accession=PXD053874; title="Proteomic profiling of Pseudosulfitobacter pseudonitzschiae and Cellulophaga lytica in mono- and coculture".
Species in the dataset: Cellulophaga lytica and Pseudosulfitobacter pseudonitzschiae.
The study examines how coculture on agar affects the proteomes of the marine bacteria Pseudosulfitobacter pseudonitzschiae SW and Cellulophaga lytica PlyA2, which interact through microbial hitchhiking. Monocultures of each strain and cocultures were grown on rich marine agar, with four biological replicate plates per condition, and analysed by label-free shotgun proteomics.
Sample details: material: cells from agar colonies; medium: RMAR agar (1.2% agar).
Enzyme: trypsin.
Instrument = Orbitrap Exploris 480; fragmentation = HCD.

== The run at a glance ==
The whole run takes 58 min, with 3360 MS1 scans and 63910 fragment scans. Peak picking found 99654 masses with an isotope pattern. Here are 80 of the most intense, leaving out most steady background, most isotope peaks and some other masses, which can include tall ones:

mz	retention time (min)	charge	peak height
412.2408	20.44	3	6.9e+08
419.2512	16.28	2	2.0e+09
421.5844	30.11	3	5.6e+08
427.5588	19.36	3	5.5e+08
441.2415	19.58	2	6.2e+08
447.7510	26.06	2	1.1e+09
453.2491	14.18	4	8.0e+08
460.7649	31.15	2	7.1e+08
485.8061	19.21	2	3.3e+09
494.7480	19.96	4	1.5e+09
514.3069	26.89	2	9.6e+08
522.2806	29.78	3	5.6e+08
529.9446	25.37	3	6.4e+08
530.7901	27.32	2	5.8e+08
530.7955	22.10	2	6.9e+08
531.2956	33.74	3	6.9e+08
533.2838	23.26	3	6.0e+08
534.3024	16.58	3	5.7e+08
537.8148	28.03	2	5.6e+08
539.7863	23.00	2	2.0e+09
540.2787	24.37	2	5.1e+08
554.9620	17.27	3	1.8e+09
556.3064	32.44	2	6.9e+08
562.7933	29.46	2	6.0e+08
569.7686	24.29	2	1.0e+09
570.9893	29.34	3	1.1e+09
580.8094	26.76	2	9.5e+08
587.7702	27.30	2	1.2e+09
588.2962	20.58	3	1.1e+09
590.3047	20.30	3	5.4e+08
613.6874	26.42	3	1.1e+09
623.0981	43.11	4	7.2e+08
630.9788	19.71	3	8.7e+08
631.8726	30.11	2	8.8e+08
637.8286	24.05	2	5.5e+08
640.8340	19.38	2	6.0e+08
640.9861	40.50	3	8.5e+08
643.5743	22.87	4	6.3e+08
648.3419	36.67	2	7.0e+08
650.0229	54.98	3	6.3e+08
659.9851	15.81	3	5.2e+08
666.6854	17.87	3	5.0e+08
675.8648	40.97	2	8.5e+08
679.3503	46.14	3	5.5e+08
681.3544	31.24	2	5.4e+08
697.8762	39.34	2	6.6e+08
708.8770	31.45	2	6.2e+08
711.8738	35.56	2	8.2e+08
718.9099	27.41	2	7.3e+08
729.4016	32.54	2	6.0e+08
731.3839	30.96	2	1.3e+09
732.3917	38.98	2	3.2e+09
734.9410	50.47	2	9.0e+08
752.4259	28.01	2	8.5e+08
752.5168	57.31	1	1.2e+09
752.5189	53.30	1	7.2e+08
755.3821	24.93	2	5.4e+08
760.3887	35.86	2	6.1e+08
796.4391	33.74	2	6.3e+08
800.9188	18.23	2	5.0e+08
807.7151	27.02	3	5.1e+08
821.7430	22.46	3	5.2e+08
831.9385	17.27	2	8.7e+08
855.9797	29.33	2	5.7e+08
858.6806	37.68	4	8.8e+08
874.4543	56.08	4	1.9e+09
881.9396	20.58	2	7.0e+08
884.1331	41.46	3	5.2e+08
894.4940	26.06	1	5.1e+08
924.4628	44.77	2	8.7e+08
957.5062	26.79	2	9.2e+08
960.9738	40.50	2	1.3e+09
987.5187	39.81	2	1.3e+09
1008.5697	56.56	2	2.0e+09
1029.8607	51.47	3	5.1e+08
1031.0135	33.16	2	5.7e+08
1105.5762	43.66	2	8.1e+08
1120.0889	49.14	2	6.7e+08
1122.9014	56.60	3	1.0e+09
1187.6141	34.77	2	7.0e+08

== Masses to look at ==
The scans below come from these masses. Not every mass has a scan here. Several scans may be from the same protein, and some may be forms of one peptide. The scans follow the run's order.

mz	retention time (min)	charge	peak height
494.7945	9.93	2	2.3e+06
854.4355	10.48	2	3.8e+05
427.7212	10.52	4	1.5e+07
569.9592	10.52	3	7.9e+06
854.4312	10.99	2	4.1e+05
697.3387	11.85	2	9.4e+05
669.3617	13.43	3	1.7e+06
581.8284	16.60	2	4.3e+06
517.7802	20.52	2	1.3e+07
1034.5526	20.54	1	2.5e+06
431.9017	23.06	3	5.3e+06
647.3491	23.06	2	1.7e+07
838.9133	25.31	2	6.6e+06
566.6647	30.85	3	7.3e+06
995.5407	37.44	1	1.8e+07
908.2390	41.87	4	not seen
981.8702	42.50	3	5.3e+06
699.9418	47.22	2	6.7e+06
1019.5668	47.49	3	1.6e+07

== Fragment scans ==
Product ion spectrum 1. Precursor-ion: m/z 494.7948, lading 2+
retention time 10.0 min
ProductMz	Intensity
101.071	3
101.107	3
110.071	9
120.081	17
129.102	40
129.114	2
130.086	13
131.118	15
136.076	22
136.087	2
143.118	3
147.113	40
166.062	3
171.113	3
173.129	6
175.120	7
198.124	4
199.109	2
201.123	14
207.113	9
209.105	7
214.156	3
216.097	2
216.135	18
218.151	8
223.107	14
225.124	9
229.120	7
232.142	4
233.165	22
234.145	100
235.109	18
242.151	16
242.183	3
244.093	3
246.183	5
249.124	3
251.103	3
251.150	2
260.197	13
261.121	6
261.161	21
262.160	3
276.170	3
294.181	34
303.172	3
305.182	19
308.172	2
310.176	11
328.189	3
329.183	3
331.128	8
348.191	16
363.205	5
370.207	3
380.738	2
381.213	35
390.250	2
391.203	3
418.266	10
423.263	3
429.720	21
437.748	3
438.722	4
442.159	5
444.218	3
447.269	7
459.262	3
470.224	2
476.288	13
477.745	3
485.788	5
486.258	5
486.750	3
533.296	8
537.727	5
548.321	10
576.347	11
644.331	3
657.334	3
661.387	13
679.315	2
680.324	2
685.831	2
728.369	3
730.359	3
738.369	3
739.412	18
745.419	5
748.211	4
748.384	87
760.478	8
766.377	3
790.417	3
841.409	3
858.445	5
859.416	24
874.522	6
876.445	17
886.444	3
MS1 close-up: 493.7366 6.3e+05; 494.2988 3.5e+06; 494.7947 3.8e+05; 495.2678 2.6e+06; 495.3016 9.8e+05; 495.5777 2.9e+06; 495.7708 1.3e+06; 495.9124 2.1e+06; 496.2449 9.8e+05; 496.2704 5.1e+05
Annotated peaks: 175.120 [y1 +R] | 390.250 [y3 +SK] | 447.269 [y4 +G] | 548.321 [y5 +T] | 661.387 [y6 +L] | 760.478 [y7 +V] | 380.738 [y7++] | 229.120 [b2 +EV] | 328.189 [b3 +V] | 310.176 [b3-H2O] | 423.263 [b4-H2O] | 201.123 [a2] | 485.788 [precursor-H2O++] | 101.107 [imm K] | 129.114 [imm R]
Shortlist: {"EVVLTGSKR": "70%", "anything else": "30%"}
Protein: 3-phosphoshikimate 1-carboxyvinyltransferase (aroA, F0RDQ4), if the peptide is right

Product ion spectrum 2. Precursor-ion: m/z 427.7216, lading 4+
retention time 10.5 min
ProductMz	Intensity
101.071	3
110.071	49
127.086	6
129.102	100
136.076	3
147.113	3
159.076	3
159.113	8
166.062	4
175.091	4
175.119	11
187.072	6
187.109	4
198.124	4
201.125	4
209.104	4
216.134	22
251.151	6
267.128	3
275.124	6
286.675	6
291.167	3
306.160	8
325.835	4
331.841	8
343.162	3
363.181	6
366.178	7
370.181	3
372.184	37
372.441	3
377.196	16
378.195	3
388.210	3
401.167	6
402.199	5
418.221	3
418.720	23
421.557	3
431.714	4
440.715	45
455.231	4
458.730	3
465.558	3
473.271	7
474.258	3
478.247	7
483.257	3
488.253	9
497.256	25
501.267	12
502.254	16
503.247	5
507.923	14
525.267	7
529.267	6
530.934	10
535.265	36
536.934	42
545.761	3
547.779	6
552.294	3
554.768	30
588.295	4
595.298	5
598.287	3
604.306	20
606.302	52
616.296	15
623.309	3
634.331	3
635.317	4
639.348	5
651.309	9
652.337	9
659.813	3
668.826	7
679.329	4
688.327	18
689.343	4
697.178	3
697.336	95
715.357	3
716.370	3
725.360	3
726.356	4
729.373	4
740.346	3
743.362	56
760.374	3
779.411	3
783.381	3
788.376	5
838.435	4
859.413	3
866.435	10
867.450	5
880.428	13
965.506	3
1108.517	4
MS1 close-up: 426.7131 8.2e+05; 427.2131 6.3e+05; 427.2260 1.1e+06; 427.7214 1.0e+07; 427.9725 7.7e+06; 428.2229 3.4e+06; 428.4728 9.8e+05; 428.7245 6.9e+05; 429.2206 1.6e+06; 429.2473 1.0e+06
Annotated peaks: 175.119 [y1 +R] | 306.160 [y2 +M] | 377.196 [y3 +A] | 478.247 [y4 +T] | 535.265 [y5 +G] | 606.302 [y6 +A] | 743.362 [y7 +H] | 372.184 [y7++] | 880.428 [y8 +H] | 440.715 [y8++] | 497.256 [y9++ +I] | 331.841 [y9+++] | 1108.517 [y10 +D] | 554.768 [y10++] | 370.181 [y10+++] | 604.306 [y11++ +V] | 668.826 [y12++ +E] | 697.336 [y13++ +G] | 507.923 [y14+++ +K] | 536.934 [y15+++ +S] | 187.109 [b2 +VS] | 501.267 [b5 +KGE] | 715.357 [b7 +VD] | 965.506 [b9 +IH] | 483.257 [b9++] | 588.295 [y6-H2O] | 725.360 [y7-H2O] | 363.181 [y7-H2O++] | 431.714 [y8-H2O++] | 488.253 [y9-H2O++] | 545.761 [y10-H2O++] | 595.298 [y11-H2O++] | 659.813 [y12-H2O++] | 688.327 [y13-H2O++] | 474.258 [b9-H2O++] | 159.113 [a2] | 473.271 [a5] | 159.076 [internal GT] | 187.072 [internal GE] | 198.124 [internal SK-H2O] | 209.104 [internal HA] | 216.134 [internal SK] | 251.151 [internal IH] | 275.124 [internal HH] | 366.178 [internal DIH] | 388.210 [internal IHH] | 401.167 [internal GEVD] | 402.199 [internal SKGE] | 110.071 [imm H]
Shortlist: {"VSKGEVDIHHAGTAMR": "99%"}
Protein: 3-phosphoshikimate 1-carboxyvinyltransferase (aroA, F0RDQ4)

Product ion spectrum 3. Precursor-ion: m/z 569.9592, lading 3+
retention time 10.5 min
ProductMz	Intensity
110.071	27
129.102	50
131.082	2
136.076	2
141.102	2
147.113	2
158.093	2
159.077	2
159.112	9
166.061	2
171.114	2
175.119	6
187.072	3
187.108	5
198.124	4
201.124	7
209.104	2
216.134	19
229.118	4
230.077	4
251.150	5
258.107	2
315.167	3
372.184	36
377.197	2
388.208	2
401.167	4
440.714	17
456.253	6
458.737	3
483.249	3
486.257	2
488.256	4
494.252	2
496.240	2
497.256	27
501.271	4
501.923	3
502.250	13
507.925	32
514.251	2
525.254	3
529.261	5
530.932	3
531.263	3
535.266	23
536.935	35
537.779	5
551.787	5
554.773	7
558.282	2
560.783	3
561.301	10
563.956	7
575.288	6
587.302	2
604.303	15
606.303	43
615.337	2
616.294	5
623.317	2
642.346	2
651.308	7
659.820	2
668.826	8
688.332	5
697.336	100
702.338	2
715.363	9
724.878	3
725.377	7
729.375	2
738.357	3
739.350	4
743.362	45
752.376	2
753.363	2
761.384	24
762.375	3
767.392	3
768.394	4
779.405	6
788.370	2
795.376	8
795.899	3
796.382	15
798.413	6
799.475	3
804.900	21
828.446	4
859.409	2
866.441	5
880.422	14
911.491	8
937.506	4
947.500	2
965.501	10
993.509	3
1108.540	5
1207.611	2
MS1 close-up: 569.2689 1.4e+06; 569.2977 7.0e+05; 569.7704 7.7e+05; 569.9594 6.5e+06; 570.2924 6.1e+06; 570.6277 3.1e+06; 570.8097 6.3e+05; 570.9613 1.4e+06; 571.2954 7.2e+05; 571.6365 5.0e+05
Same neutral mass as scan 2, in a different charge state and at about the same time. Recurring here: scan 2's y9++, y10, y10++, y11++, y12++, y13++, y14+++ and y15+++.
Annotated peaks: 175.119 [y1 +R] | 377.197 [y3 +AM] | 535.266 [y5 +GT] | 606.303 [y6 +A] | 743.362 [y7 +H] | 372.184 [y7++] | 880.422 [y8 +H] | 440.714 [y8++] | 993.509 [y9 +I] | 497.256 [y9++] | 1108.540 [y10 +D] | 554.773 [y10++] | 1207.611 [y11 +V] | 604.303 [y11++] | 668.826 [y12++ +E] | 697.336 [y13++ +G] | 761.384 [y14++ +K] | 507.925 [y14+++] | 804.900 [y15++ +S] | 536.935 [y15+++] | 187.108 [b2 +VS] | 501.271 [b5 +KGE] | 715.363 [b7 +VD] | 828.446 [b8 +I] | 965.501 [b9 +H] | 551.787 [b10++ +H] | 587.302 [b11++ +A] | 158.093 [y1-NH3] | 488.256 [y9-H2O++] | 659.820 [y12-H2O++] | 688.332 [y13-H2O++] | 752.376 [y14-H2O++] | 795.899 [y15-H2O++] | 796.382 [y15-NH3++] | 947.500 [b9-H2O] | 159.112 [a2] | 937.506 [a9] | 563.956 [precursor-H2O+++] | 131.082 [internal GT-CO] | 159.077 [internal GT] | 187.072 [internal GE] | 198.124 [internal SK-H2O] | 201.124 [internal EV-CO] | 209.104 [internal HA] | 216.134 [internal SK] | 229.118 [internal EV] | 251.150 [internal IH] | 315.167 [internal KGE] | 388.208 [internal IHH] | 401.167 [internal GEVD] | 110.071 [imm H]
Shortlist: {"VSKGEVDIHHAGTAMR": "99%"}
Protein: 3-phosphoshikimate 1-carboxyvinyltransferase (aroA, F0RDQ4)
Likely co-fragmented peptide: GGDLGYSQQGR, 2+, precursor 569.27. Ions: 230.077 [b3] | 575.288 [y5] | 738.357 [y6] | 795.376 [y7]

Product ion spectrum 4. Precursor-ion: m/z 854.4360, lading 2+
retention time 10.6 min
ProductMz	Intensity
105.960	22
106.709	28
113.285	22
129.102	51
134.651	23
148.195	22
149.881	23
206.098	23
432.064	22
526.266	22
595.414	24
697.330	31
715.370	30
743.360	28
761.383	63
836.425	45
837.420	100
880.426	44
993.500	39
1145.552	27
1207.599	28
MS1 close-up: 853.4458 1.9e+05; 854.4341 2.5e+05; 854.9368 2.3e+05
Same neutral mass as scan 2, at another charge and at about the same time. The peaks in common include scan 2's b7, y7, y8 and y13++.
Annotated peaks: 743.360 [y7] | 880.426 [y8 +H] | 993.500 [y9 +I] | 1207.599 [y11 +VD] | 697.330 [y13++ +GE] | 761.383 [y14++ +K] | 715.370 [b7]
Shortlist: {"VSKGEVDIHHAGTAMR": "90%"}
Protein: 3-phosphoshikimate 1-carboxyvinyltransferase (aroA, F0RDQ4)

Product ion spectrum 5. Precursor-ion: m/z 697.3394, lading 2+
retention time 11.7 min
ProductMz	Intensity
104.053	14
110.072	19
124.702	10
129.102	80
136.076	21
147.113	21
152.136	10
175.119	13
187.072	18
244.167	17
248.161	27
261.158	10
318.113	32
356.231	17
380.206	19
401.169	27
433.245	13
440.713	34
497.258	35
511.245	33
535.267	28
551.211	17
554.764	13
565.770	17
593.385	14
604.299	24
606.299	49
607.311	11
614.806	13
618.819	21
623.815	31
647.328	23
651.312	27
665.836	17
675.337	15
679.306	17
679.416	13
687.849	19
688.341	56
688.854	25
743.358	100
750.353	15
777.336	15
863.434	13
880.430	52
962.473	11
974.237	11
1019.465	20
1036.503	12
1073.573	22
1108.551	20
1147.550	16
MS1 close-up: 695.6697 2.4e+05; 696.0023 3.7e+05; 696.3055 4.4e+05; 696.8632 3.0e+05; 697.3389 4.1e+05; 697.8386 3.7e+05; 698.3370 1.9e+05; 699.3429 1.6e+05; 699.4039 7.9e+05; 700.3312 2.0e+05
Against scan 3, this peptide measures about 314.19 Da lighter. Recurring here: scan 3's y6, y7, y8, y8++, y9++, y10, y10++ and y11++. Shifted by that mass: that scan's b7 to 401.169 (b4 here), b9 to 651.312 (b6 here).
Annotated peaks: 175.119 [y1 +R] | 535.267 [y5] | 606.299 [y6 +A] | 743.358 [y7 +H] | 880.430 [y8 +H] | 440.713 [y8++] | 497.258 [y9++ +I] | 1108.551 [y10 +D] | 554.764 [y10++] | 604.299 [y11++ +V] | 187.072 [b2 +GE] | 401.169 [b4 +VD] | 651.312 [b6 +IH] | 688.341 [precursor-H2O++] | 104.053 [imm M] | 110.072 [imm H]
Shortlist: {"GEVDIHHAGTAMR": "99%"}
Protein: 3-phosphoshikimate 1-carboxyvinyltransferase (aroA, F0RDQ4)

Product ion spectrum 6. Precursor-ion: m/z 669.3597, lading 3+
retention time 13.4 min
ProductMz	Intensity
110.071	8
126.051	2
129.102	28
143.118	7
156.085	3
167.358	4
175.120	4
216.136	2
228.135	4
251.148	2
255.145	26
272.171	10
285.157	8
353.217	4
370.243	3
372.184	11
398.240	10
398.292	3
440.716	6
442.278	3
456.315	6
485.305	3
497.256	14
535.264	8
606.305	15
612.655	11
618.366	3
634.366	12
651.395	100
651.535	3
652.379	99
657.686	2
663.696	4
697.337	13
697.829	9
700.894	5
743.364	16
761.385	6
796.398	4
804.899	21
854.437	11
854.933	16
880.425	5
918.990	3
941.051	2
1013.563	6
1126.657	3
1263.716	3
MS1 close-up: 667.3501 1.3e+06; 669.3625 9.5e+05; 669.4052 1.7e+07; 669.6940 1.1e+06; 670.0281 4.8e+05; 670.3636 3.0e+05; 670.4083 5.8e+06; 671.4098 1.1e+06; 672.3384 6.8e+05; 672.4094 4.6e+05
Compared with scan 4, this peptide measures about 298.20 Da heavier. Shared peaks include scan 4's y7, y8, y13++ and y14++. Shifted by that mass: that scan's b7 to 1013.563 (b10 here).
Annotated peaks: 175.120 [y1 +R] | 535.264 [y5] | 606.305 [y6 +A] | 743.364 [y7 +H] | 372.184 [y7++] | 880.425 [y8 +H] | 440.716 [y8++] | 497.256 [y9++ +I] | 697.337 [y13++] | 761.385 [y14++ +K] | 804.899 [y15++ +S] | 854.437 [y16++ +V] | 612.655 [y17+++ +K] | 485.305 [b5] | 1013.563 [b10] | 1126.657 [b11 +I] | 1263.716 [b12 +H] | 700.894 [b13++ +H] | 796.398 [y15-NH3++] | 143.118 [a2] | 110.071 [imm H] | 854.933 [y16++ iso1]
Shortlist: {"GIKVSKGEVDIHHAGTAMR": "99%"}
Protein: 3-phosphoshikimate 1-carboxyvinyltransferase (aroA, F0RDQ4)

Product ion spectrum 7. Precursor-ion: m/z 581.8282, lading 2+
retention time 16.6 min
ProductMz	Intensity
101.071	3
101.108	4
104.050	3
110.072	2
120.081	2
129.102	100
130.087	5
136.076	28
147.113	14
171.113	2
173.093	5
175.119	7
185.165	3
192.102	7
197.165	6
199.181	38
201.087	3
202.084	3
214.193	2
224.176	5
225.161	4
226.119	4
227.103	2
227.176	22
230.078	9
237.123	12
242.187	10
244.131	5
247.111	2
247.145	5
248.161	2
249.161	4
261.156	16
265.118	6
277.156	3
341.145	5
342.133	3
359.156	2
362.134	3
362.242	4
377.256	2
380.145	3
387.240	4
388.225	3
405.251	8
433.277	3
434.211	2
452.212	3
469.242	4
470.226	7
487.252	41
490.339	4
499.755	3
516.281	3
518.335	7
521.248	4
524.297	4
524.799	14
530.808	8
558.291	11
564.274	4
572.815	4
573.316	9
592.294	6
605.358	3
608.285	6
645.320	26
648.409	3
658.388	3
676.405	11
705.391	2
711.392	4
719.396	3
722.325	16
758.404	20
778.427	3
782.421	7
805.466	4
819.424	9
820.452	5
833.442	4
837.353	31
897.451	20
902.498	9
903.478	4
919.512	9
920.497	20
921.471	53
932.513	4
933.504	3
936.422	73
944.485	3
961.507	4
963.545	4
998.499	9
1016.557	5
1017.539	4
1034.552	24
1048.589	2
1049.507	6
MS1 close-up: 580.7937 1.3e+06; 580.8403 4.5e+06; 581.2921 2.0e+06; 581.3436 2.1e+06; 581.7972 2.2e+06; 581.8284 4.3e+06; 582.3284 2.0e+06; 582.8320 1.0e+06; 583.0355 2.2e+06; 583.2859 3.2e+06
Annotated peaks: 147.113 [y1 +K] | 261.156 [y2 +N] | 487.252 [y4 +PE] | 558.291 [y5 +A] | 645.320 [y6 +S] | 758.404 [y7 +L] | 921.471 [y8 +Y] | 1034.552 [y9 +L] | 242.187 [b2 +KL] | 405.251 [b3 +Y] | 518.335 [b4 +L] | 676.405 [b6 +SA] | 902.498 [b8 +PE] | 129.102 [y1-H2O] | 130.087 [y1-NH3] | 244.131 [y2-NH3] | 469.242 [y4-H2O] | 470.226 [y4-NH3] | 224.176 [b2-H2O] | 225.161 [b2-NH3] | 387.240 [b3-H2O] | 388.225 [b3-NH3] | 658.388 [b6-H2O] | 101.108 [a1] | 214.193 [a2] | 377.256 [a3] | 490.339 [a4] | 648.409 [a6] | 573.316 [precursor-NH3++] | 341.145 [internal PEN] | 136.076 [imm Y]
Shortlist: {"KLYLSAPENK": "99%"}
Protein: 3-phosphoshikimate 1-carboxyvinyltransferase (aroA, F0RDQ4)

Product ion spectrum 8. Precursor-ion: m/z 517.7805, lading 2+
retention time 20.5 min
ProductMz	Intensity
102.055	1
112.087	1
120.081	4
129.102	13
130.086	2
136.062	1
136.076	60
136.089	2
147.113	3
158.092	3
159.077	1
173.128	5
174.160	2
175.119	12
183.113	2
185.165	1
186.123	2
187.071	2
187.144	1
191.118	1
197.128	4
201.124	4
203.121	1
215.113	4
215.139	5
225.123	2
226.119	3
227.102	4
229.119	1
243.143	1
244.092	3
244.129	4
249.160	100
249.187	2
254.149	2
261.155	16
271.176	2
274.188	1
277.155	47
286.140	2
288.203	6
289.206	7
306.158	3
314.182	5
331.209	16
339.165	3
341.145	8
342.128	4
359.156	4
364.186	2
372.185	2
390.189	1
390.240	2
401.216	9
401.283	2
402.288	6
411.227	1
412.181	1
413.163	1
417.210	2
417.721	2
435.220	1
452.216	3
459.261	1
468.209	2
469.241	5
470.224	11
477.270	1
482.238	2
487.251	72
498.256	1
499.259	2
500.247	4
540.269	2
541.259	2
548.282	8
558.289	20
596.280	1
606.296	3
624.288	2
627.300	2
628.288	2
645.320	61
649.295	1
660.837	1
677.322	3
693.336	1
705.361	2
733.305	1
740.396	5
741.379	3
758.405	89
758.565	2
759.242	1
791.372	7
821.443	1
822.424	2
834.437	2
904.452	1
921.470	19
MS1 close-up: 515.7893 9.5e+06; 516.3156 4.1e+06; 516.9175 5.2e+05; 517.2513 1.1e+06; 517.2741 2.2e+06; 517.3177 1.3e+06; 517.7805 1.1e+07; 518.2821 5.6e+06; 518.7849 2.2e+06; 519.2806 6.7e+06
Against scan 7, this peptide measures about 128.10 Da lighter. The peaks in common include that scan's y1, y2, y4, y5, y6, y7 and y8. Shifted by that mass: that scan's b3 to 277.155 (b2 here), b4 to 390.240 (b3 here).
Annotated peaks: 147.113 [y1 +K] | 261.155 [y2 +N] | 487.251 [y4 +PE] | 244.129 [y4++] | 558.289 [y5 +A] | 645.320 [y6 +S] | 758.405 [y7 +L] | 921.470 [y8 +Y] | 277.155 [b2 +LY] | 390.240 [b3 +L] | 477.270 [b4 +S] | 129.102 [y1-H2O] | 130.086 [y1-NH3] | 243.143 [y2-H2O] | 372.185 [y3-H2O] | 469.241 [y4-H2O] | 470.224 [y4-NH3] | 541.259 [y5-NH3] | 628.288 [y6-NH3] | 740.396 [y7-H2O] | 741.379 [y7-NH3] | 459.261 [b4-H2O] | 249.160 [a2] | 159.077 [internal SA] | 173.128 [internal LS-CO] | 183.113 [internal LS-H2O] | 201.124 [internal LS] | 227.102 [internal PE] | 244.092 [internal EN] | 341.145 [internal PEN] | 364.186 [internal YLS] | 412.181 [internal APEN] | 102.055 [imm E] | 136.076 [imm Y]
Shortlist: {"LYLSAPENK": "99%"}
Protein: 3-phosphoshikimate 1-carboxyvinyltransferase (aroA, F0RDQ4)

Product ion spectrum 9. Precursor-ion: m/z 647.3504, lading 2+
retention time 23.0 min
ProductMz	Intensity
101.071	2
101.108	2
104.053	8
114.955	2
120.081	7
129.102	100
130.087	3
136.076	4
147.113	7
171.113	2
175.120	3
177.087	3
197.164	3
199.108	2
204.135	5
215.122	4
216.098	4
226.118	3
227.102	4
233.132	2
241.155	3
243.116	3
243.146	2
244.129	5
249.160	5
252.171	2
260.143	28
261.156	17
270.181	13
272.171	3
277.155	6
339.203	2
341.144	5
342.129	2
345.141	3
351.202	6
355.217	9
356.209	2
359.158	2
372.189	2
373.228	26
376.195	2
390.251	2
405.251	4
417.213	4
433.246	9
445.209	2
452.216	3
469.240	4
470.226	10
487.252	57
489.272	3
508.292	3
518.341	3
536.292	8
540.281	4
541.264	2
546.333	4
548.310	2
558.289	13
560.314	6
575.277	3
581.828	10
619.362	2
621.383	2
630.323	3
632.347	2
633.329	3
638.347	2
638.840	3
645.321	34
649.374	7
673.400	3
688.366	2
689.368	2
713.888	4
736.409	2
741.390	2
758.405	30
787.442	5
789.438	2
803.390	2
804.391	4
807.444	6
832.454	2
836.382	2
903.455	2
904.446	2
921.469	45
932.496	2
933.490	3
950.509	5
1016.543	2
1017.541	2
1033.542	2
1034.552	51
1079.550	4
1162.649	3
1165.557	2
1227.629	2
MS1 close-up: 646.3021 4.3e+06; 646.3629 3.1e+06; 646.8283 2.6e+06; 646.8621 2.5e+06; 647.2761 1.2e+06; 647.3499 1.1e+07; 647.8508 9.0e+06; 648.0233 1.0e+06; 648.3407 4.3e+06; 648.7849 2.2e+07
Compared with scan 7, the neutral mass is about 131.04 Da heavier. Shared peaks include scan 7's y1, y2, y4, y5, y6, y7, y8 and y9. Moved by the same mass: scan 7's b2 to 373.228 (b3 here), b3 to 536.292 (b4 here), b4 to 649.374 (b5 here), b6 to 807.444 (b7 here), b8 to 1033.542 (b9 here).
Annotated peaks: 147.113 [y1 +K] | 261.156 [y2 +N] | 487.252 [y4 +PE] | 558.289 [y5 +A] | 645.321 [y6 +S] | 758.405 [y7 +L] | 921.469 [y8 +Y] | 1034.552 [y9 +L] | 1162.649 [y10 +K] | 581.828 [y10++] | 260.143 [b2 +MK] | 373.228 [b3 +L] | 536.292 [b4 +Y] | 649.374 [b5 +L] | 736.409 [b6 +S] | 807.444 [b7 +A] | 1033.542 [b9 +PE] | 129.102 [y1-H2O] | 130.087 [y1-NH3] | 243.146 [y2-H2O] | 244.129 [y2-NH3] | 372.189 [y3-H2O] | 469.240 [y4-H2O] | 470.226 [y4-NH3] | 540.281 [y5-H2O] | 541.264 [y5-NH3] | 903.455 [y8-H2O] | 904.446 [y8-NH3] | 1016.543 [y9-H2O] | 243.116 [b2-NH3] | 355.217 [b3-H2O] | 632.347 [b5-NH3] | 789.438 [b7-H2O] | 621.383 [a5] | 638.347 [precursor-H2O++] | 638.840 [precursor-NH3++] | 199.108 [internal PE-CO] | 227.102 [internal PE] | 249.160 [internal LY-CO] | 277.155 [internal LY] | 341.144 [internal PEN] | 405.251 [internal KLY] | 101.108 [imm K] | 104.053 [imm M] | 136.076 [imm Y] | 1017.541 [y9-H2O iso1]
Shortlist: {"MKLYLSAPENK": "99%"}
Protein: 3-phosphoshikimate 1-carboxyvinyltransferase (aroA, F0RDQ4)

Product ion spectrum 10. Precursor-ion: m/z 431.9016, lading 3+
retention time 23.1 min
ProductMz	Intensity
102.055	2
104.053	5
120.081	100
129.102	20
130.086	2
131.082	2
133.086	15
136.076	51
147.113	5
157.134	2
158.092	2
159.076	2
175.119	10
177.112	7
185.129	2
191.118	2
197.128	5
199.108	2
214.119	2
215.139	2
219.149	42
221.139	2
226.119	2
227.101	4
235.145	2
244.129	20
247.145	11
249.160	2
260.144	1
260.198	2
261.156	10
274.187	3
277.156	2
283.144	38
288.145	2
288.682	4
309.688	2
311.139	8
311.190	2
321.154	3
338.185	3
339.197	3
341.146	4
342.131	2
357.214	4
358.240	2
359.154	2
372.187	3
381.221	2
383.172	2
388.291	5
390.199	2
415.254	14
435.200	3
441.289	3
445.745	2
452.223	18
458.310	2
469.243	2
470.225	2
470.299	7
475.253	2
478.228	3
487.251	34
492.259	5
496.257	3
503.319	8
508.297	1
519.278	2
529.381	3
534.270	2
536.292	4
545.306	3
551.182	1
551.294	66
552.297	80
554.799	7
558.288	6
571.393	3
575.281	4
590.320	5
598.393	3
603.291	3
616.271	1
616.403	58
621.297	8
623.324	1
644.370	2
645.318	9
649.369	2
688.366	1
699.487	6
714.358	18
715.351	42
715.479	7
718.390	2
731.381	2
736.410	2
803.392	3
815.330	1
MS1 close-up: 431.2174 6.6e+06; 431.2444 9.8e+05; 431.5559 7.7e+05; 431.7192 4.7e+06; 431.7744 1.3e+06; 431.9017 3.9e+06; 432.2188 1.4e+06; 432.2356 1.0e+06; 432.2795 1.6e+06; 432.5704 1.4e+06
The same neutral mass as scan 9, in a different charge state and at about the same time. Shared peaks include scan 9's b4, b5, b6, y1, y2, y4, y5 and y6.
Annotated peaks: 147.113 [y1 +K] | 261.156 [y2 +N] | 131.082 [y2++] | 390.199 [y3 +E] | 487.251 [y4 +P] | 244.129 [y4++] | 558.288 [y5 +A] | 645.318 [y6 +S] | 260.144 [b2 +MK] | 536.292 [b4 +LY] | 649.369 [b5 +L] | 736.410 [b6 +S] | 129.102 [y1-H2O] | 130.086 [y1-NH3] | 372.187 [y3-H2O] | 469.243 [y4-H2O] | 470.225 [y4-NH3] | 718.390 [b6-H2O] | 508.297 [a4] | 341.146 [internal PEN] | 102.055 [imm E] | 104.053 [imm M] | 136.076 [imm Y]
Shortlist: {"MKLYLSAPENK": "99%"}
Protein: 3-phosphoshikimate 1-carboxyvinyltransferase (aroA, F0RDQ4)

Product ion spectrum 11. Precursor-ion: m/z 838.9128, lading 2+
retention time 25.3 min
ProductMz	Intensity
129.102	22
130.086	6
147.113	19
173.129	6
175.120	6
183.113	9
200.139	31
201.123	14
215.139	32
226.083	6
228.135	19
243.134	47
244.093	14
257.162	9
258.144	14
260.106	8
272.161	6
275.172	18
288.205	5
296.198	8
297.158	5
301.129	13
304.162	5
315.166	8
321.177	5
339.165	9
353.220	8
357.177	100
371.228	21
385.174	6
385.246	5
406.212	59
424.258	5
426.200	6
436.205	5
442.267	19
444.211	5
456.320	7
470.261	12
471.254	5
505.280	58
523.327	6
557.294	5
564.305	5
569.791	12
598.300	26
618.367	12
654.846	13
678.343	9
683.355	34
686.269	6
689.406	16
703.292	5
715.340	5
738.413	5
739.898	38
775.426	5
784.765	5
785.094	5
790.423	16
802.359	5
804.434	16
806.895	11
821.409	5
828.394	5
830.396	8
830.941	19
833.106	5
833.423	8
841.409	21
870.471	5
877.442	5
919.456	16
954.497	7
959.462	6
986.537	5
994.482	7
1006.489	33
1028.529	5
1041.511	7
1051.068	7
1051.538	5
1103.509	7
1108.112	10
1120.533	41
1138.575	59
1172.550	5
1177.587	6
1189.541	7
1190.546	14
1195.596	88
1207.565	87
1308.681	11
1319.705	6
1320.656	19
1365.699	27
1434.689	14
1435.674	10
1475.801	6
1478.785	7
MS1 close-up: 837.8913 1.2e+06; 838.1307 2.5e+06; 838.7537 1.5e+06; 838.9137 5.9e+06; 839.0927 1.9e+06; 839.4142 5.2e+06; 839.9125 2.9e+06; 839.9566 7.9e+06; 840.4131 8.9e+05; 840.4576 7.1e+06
Annotated peaks: 147.113 [y1 +K] | 275.172 [y2 +Q] | 406.212 [y3 +M] | 505.280 [y4 +V] | 618.367 [y5 +I] | 689.406 [y6 +A] | 804.434 [y7 +D] | 919.456 [y8 +D] | 1006.489 [y9 +S] | 1120.533 [y10 +N] | 1207.565 [y11 +S] | 1320.656 [y12 +L] | 1434.689 [y13 +N] | 243.134 [b2 +IE] | 357.177 [b3 +N] | 470.261 [b4 +L] | 557.294 [b5 +S] | 1172.550 [b11] | 129.102 [y1-H2O] | 130.086 [y1-NH3] | 257.162 [y2-H2O] | 258.144 [y2-NH3] | 1103.509 [y10-NH3] | 1189.541 [y11-H2O] | 1190.546 [y11-NH3] | 339.165 [b3-H2O] | 215.139 [a2] | 442.267 [a4] | 830.396 [precursor-NH3++] | 173.129 [internal LS-CO] | 183.113 [internal LS-H2O] | 200.139 [internal NL-CO] | 201.123 [internal LS] | 226.083 [internal EN-H2O] | 228.135 [internal NL] | 244.093 [internal EN] | 260.106 [internal MQ] | 297.158 [internal NLS-H2O] | 315.166 [internal NLS] | 444.211 [internal ENLS]
Shortlist: {"IENLSNSDDAIVMQK": "99%"}
Protein: 3-phosphoshikimate 1-carboxyvinyltransferase (aroA, F0RDQ4)

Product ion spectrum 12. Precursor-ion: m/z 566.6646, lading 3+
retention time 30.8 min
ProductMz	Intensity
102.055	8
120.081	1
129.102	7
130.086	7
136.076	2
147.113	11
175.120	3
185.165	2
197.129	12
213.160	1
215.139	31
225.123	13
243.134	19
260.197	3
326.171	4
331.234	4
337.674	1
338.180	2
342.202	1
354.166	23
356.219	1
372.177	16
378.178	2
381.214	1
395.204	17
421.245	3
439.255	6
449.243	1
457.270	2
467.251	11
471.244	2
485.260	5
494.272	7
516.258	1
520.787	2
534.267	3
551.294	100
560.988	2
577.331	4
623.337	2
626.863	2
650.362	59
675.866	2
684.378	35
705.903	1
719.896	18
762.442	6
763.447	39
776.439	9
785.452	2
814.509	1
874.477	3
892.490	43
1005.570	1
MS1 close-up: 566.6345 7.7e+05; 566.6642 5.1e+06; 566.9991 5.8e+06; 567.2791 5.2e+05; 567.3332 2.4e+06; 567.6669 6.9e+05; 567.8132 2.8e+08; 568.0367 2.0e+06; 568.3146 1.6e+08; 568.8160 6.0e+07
Annotated peaks: 147.113 [y1 +K] | 260.197 [y2 +L] | 331.234 [y3 +A] | 814.509 [y8] | 337.674 [b5++] | 520.787 [b9++] | 577.331 [b10++ +L] | 626.863 [b11++ +V] | 684.378 [b12++ +D] | 719.896 [b13++ +A] | 776.439 [b14++ +L] | 129.102 [y1-H2O] | 130.086 [y1-NH3] | 762.442 [y14-H2O++] | 675.866 [b12-NH3++] | 560.988 [precursor-NH3+++] | 102.055 [imm E]
Shortlist: {"RMTERPIGVLVDALK": "99%"}
Protein: 3-phosphoshikimate 1-carboxyvinyltransferase (aroA, F0RDQ4)

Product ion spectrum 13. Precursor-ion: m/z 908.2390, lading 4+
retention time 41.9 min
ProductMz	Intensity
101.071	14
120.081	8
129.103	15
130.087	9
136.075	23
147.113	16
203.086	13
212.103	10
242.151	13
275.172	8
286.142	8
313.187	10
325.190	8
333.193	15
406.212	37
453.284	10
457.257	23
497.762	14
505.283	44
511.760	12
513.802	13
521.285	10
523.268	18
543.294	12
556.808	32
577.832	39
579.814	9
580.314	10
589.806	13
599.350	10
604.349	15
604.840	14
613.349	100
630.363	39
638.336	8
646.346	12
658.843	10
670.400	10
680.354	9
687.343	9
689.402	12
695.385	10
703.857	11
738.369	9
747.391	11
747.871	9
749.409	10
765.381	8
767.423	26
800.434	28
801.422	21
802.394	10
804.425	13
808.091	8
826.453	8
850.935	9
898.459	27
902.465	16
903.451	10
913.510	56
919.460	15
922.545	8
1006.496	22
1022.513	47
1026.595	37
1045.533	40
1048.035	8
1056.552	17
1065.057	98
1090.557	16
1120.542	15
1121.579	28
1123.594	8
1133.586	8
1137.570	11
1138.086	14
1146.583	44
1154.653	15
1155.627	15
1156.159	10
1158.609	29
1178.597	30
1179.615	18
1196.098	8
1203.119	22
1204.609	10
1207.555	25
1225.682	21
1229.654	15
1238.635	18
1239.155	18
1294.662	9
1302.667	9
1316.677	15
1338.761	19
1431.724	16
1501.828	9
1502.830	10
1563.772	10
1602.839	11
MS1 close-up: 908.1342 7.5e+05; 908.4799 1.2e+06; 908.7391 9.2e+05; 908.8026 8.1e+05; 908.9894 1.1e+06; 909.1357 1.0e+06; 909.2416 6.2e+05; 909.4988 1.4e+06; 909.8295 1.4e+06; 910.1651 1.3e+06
Against scan 11, this peptide measures about 1953.12 Da heavier. Recurring here: that scan's y3, y4, y6, y7, y8, y9, y10 and y11.
Annotated peaks: 147.113 [y1 +K] | 275.172 [y2 +Q] | 406.212 [y3 +M] | 505.283 [y4 +V] | 689.402 [y6 +AI] | 804.425 [y7 +D] | 919.460 [y8 +D] | 1006.496 [y9 +S] | 1120.542 [y10 +N] | 1207.555 [y11 +S] | 1065.057 [y19++] | 1146.583 [y20++ +Y] | 1203.119 [y21++ +L] | 1238.635 [y22++ +A] | 1302.667 [y23++ +Q] | 687.343 [b6] | 800.434 [b7 +L] | 913.510 [b8 +L] | 457.257 [b8++] | 1026.595 [b9 +L] | 513.802 [b9++] | 1154.653 [b10 +Q] | 577.832 [b10++] | 1225.682 [b11 +A] | 613.349 [b11++] | 1338.761 [b12 +L] | 1501.828 [b13 +Y] | 1155.627 [b20++] | 129.103 [y1-H2O] | 130.087 [y1-NH3] | 1056.552 [y19-NH3++] | 1137.570 [y20-H2O++] | 1138.086 [y20-NH3++] | 1229.654 [y22-H2O++] | 604.349 [b11-H2O++] | 604.840 [b11-NH3++] | 212.103 [internal PN] | 242.151 [internal LQ] | 313.187 [internal LQA] | 325.190 [internal PNI] | 453.284 [internal PNIK] | 101.071 [imm Q] | 136.075 [imm Y] | 1502.830 [b13 iso1]
Shortlist: {"SESNRLLLLQALYPNIKIENLSNSDDAIVMQK": "99%"}
Protein: 3-phosphoshikimate 1-carboxyvinyltransferase (aroA, F0RDQ4)
Likely co-fragmented peptide: AMVQLHDNIVGIDSAIFMHPTVWK, 3+, precursor 908.13. Ions: 203.086 [b2] | 333.193 [y2] | 543.294 [b5] | 630.363 [y5] | 680.354 [b6] | 767.423 [y6] | 898.459 [y7] | 1022.513 [b9] | 1045.533 [y8] | 1121.579 [b10] | 1158.609 [y9] | 1178.597 [b11] | 1316.677 [y11]

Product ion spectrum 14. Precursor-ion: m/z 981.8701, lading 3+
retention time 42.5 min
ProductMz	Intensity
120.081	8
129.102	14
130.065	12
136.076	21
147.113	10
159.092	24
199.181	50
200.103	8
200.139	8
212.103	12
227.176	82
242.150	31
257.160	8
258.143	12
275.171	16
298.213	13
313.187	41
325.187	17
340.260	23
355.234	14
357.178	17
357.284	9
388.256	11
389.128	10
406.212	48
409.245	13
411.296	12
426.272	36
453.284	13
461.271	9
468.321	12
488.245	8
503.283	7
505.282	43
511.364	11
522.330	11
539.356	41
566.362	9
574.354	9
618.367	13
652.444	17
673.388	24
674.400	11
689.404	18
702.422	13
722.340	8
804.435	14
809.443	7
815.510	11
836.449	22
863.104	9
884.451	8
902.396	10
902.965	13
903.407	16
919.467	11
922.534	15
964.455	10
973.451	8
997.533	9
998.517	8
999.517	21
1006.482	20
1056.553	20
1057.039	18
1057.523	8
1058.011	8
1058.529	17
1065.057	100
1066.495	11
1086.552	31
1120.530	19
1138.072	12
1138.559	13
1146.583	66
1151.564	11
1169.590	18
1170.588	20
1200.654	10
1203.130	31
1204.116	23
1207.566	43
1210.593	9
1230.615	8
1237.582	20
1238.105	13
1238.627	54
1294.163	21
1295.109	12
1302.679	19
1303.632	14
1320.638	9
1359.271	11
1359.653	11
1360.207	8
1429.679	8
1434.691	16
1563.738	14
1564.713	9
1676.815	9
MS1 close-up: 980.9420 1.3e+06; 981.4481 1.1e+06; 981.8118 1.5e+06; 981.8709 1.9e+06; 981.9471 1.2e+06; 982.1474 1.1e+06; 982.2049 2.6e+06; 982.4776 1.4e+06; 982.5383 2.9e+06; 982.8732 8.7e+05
Relative to scan 13, this peptide measures about 686.34 Da lighter. Shared peaks include that scan's y9, y10, y11, y19++, y20++, y21++, y22++ and y23++. Shifted by that mass: that scan's b8 to 227.176 (b2 here), b9 to 340.260 (b3 here), b10 to 468.321 (b4 here), b11 to 539.356 (b5 here).
Annotated peaks: 147.113 [y1 +K] | 275.171 [y2 +Q] | 406.212 [y3 +M] | 505.282 [y4 +V] | 618.367 [y5 +I] | 689.404 [y6 +A] | 804.435 [y7 +D] | 919.467 [y8 +D] | 1006.482 [y9 +S] | 1120.530 [y10 +N] | 1207.566 [y11 +S] | 1320.638 [y12 +L] | 1434.691 [y13 +N] | 1563.738 [y14 +E] | 1676.815 [y15 +I] | 902.965 [y16++ +K] | 1065.057 [y19++ +PNI] | 1146.583 [y20++ +Y] | 1203.130 [y21++ +L] | 1238.627 [y22++ +A] | 1302.679 [y23++ +Q] | 227.176 [b2 +LL] | 340.260 [b3 +L] | 468.321 [b4 +Q] | 539.356 [b5 +A] | 652.444 [b6 +L] | 815.510 [b7 +Y] | 129.102 [y1-H2O] | 257.160 [y2-H2O] | 258.143 [y2-NH3] | 1303.632 [y12-NH3] | 1056.553 [y19-NH3++] | 1138.072 [y20-NH3++] | 1294.163 [y23-NH3++] | 522.330 [b5-NH3] | 199.181 [a2] | 511.364 [a5] | 200.103 [internal QA] | 212.103 [internal PN] | 242.150 [internal LQ] | 313.187 [internal LQA] | 325.187 [internal PNI] | 355.234 [internal LLQ] | 357.178 [internal IEN] | 389.128 [internal SDDA] | 426.272 [internal LLQA] | 453.284 [internal PNIK] | 136.076 [imm Y]
Shortlist: {"LLLQALYPNIKIENLSNSDDAIVMQK": "99%"}
Protein: 3-phosphoshikimate 1-carboxyvinyltransferase (aroA, F0RDQ4)

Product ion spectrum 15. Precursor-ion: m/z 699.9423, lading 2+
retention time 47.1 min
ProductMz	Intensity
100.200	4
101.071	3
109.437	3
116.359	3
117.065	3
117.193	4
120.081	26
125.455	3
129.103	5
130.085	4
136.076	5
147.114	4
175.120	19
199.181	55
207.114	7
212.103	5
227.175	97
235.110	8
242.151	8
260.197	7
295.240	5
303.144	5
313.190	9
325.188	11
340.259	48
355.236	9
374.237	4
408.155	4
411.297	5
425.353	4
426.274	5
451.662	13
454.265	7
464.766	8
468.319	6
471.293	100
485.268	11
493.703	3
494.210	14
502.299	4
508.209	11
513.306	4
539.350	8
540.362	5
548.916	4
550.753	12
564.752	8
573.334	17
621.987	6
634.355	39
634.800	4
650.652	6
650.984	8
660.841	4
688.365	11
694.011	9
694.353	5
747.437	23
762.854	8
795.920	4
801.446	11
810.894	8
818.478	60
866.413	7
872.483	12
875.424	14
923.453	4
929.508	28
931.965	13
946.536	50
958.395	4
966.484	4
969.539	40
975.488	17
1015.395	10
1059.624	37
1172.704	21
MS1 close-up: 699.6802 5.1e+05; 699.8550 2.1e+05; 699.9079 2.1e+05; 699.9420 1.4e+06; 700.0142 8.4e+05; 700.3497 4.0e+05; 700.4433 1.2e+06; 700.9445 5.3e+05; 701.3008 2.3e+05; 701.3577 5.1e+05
Annotated peaks: 147.114 [y1 +K] | 260.197 [y2 +I] | 374.237 [y3 +N] | 471.293 [y4 +P] | 634.355 [y5 +Y] | 747.437 [y6 +L] | 818.478 [y7 +A] | 946.536 [y8 +Q] | 1059.624 [y9 +L] | 1172.704 [y10 +L] | 227.175 [b2 +LL] | 340.259 [b3 +L] | 129.103 [y1-H2O] | 130.085 [y1-NH3] | 454.265 [y4-NH3] | 801.446 [y7-NH3] | 929.508 [y8-NH3] | 199.181 [a2] | 212.103 [internal PN] | 242.151 [internal LQ] | 313.190 [internal LQA] | 325.188 [internal PNI] | 355.236 [internal LLQ] | 426.274 [internal LLQA] | 468.319 [internal LLLQ] | 101.071 [imm Q] | 136.076 [imm Y]
Shortlist: {"LLLLQALYPNIK": "99%"}
Protein: 3-phosphoshikimate 1-carboxyvinyltransferase (aroA, F0RDQ4)

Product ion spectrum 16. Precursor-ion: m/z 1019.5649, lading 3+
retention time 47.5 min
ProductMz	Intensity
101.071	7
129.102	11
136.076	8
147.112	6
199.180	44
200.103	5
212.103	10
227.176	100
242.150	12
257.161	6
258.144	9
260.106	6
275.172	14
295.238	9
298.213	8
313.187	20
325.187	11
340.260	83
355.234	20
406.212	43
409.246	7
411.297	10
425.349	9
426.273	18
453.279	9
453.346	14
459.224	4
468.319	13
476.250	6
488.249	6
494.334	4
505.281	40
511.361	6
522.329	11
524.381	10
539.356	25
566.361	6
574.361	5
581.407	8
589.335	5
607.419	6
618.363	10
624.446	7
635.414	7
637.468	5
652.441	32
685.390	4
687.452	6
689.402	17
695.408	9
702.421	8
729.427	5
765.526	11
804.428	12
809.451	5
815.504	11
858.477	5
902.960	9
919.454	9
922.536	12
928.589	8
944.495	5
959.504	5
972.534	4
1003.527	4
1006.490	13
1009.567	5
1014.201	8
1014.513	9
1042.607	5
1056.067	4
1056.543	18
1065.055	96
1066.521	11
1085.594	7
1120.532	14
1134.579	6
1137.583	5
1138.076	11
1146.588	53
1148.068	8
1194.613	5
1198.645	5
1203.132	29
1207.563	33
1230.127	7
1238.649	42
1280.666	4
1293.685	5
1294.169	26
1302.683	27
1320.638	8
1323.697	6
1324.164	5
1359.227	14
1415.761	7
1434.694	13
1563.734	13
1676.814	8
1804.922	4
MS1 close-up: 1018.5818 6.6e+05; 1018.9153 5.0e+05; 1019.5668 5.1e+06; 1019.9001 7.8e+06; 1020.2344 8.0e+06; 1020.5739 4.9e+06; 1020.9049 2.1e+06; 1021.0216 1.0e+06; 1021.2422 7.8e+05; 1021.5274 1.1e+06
Against scan 14, this peptide measures about 113.08 Da heavier. The peaks in common include scan 14's y14, y15, y16++, y19++, y20++, y21++, y22++ and y23++. Moved by the same mass: that scan's b4 to 581.407 (b5 here), b5 to 652.441 (b6 here), b6 to 765.526 (b7 here), b7 to 928.589 (b8 here).
Annotated peaks: 147.112 [y1 +K] | 275.172 [y2 +Q] | 406.212 [y3 +M] | 505.281 [y4 +V] | 618.363 [y5 +I] | 689.402 [y6 +A] | 804.428 [y7 +D] | 919.454 [y8 +D] | 1006.490 [y9 +S] | 1120.532 [y10 +N] | 1207.563 [y11 +S] | 1320.638 [y12 +L] | 1434.694 [y13 +N] | 1563.734 [y14 +E] | 1676.814 [y15 +I] | 1804.922 [y16 +K] | 902.960 [y16++] | 959.504 [y17++ +I] | 1065.055 [y19++ +PN] | 1146.588 [y20++ +Y] | 1203.132 [y21++ +L] | 1238.649 [y22++ +A] | 1302.683 [y23++ +Q] | 1359.227 [y24++ +L] | 1415.761 [y25++ +L] | 227.176 [b2 +LL] | 340.260 [b3 +L] | 453.346 [b4 +L] | 581.407 [b5 +Q] | 652.441 [b6 +A] | 765.526 [b7 +L] | 928.589 [b8 +Y] | 129.102 [y1-H2O] | 257.161 [y2-H2O] | 258.144 [y2-NH3] | 488.249 [y4-NH3] | 1056.543 [y19-NH3++] | 1137.583 [y20-H2O++] | 1138.076 [y20-NH3++] | 1194.613 [y21-NH3++] | 1230.127 [y22-NH3++] | 1294.169 [y23-NH3++] | 635.414 [b6-NH3] | 199.180 [a2] | 425.349 [a4] | 624.446 [a6] | 200.103 [internal QA] | 212.103 [internal PN] | 242.150 [internal LQ] | 260.106 [internal MQ] | 313.187 [internal LQA] | 325.187 [internal PNI] | 355.234 [internal LLQ] | 426.273 [internal LLQA] | 453.279 [internal PNIK] | 468.319 [internal LLLQ] | 476.250 [internal QALY] | 695.408 [internal PNIKIE] | 101.071 [imm Q] | 136.076 [imm Y]
Shortlist: {"LLLLQALYPNIKIENLSNSDDAIVMQK": "99%"}
Protein: 3-phosphoshikimate 1-carboxyvinyltransferase (aroA, F0RDQ4)

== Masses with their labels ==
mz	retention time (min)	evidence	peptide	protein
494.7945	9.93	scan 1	EVVLTGSKR (uncertain)	aroA, if the peptide is right
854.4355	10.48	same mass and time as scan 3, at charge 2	VSKGEVDIHHAGTAMR	aroA
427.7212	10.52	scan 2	VSKGEVDIHHAGTAMR	aroA
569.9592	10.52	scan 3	VSKGEVDIHHAGTAMR	aroA
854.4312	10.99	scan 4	VSKGEVDIHHAGTAMR	aroA
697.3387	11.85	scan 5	GEVDIHHAGTAMR	aroA
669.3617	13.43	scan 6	GIKVSKGEVDIHHAGTAMR	aroA
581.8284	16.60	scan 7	KLYLSAPENK	aroA
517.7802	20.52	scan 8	LYLSAPENK	aroA
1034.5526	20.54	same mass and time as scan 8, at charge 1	LYLSAPENK	aroA
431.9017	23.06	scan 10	MKLYLSAPENK	aroA
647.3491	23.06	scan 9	MKLYLSAPENK	aroA
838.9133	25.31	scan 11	IENLSNSDDAIVMQK	aroA
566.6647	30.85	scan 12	RMTERPIGVLVDALK	aroA
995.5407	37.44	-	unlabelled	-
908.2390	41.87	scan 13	SESNRLLLLQALYPNIKIENLSNSDDAIVMQK	aroA
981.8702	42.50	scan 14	LLLQALYPNIKIENLSNSDDAIVMQK	aroA
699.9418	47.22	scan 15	LLLLQALYPNIK	aroA
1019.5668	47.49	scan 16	LLLLQALYPNIKIENLSNSDDAIVMQK	aroA

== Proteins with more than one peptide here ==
- Scans 2, 3, 4, 5, 6, 7, 8, 9, 10, 11, 12, 13, 14, 15 and 16: 12 peptides of 3-phosphoshikimate 1-carboxyvinyltransferase (aroA, F0RDQ4). These scans cover residues 1-11, 24-74 and 95-109 of its 409 residues. Scan 1 may belong here too.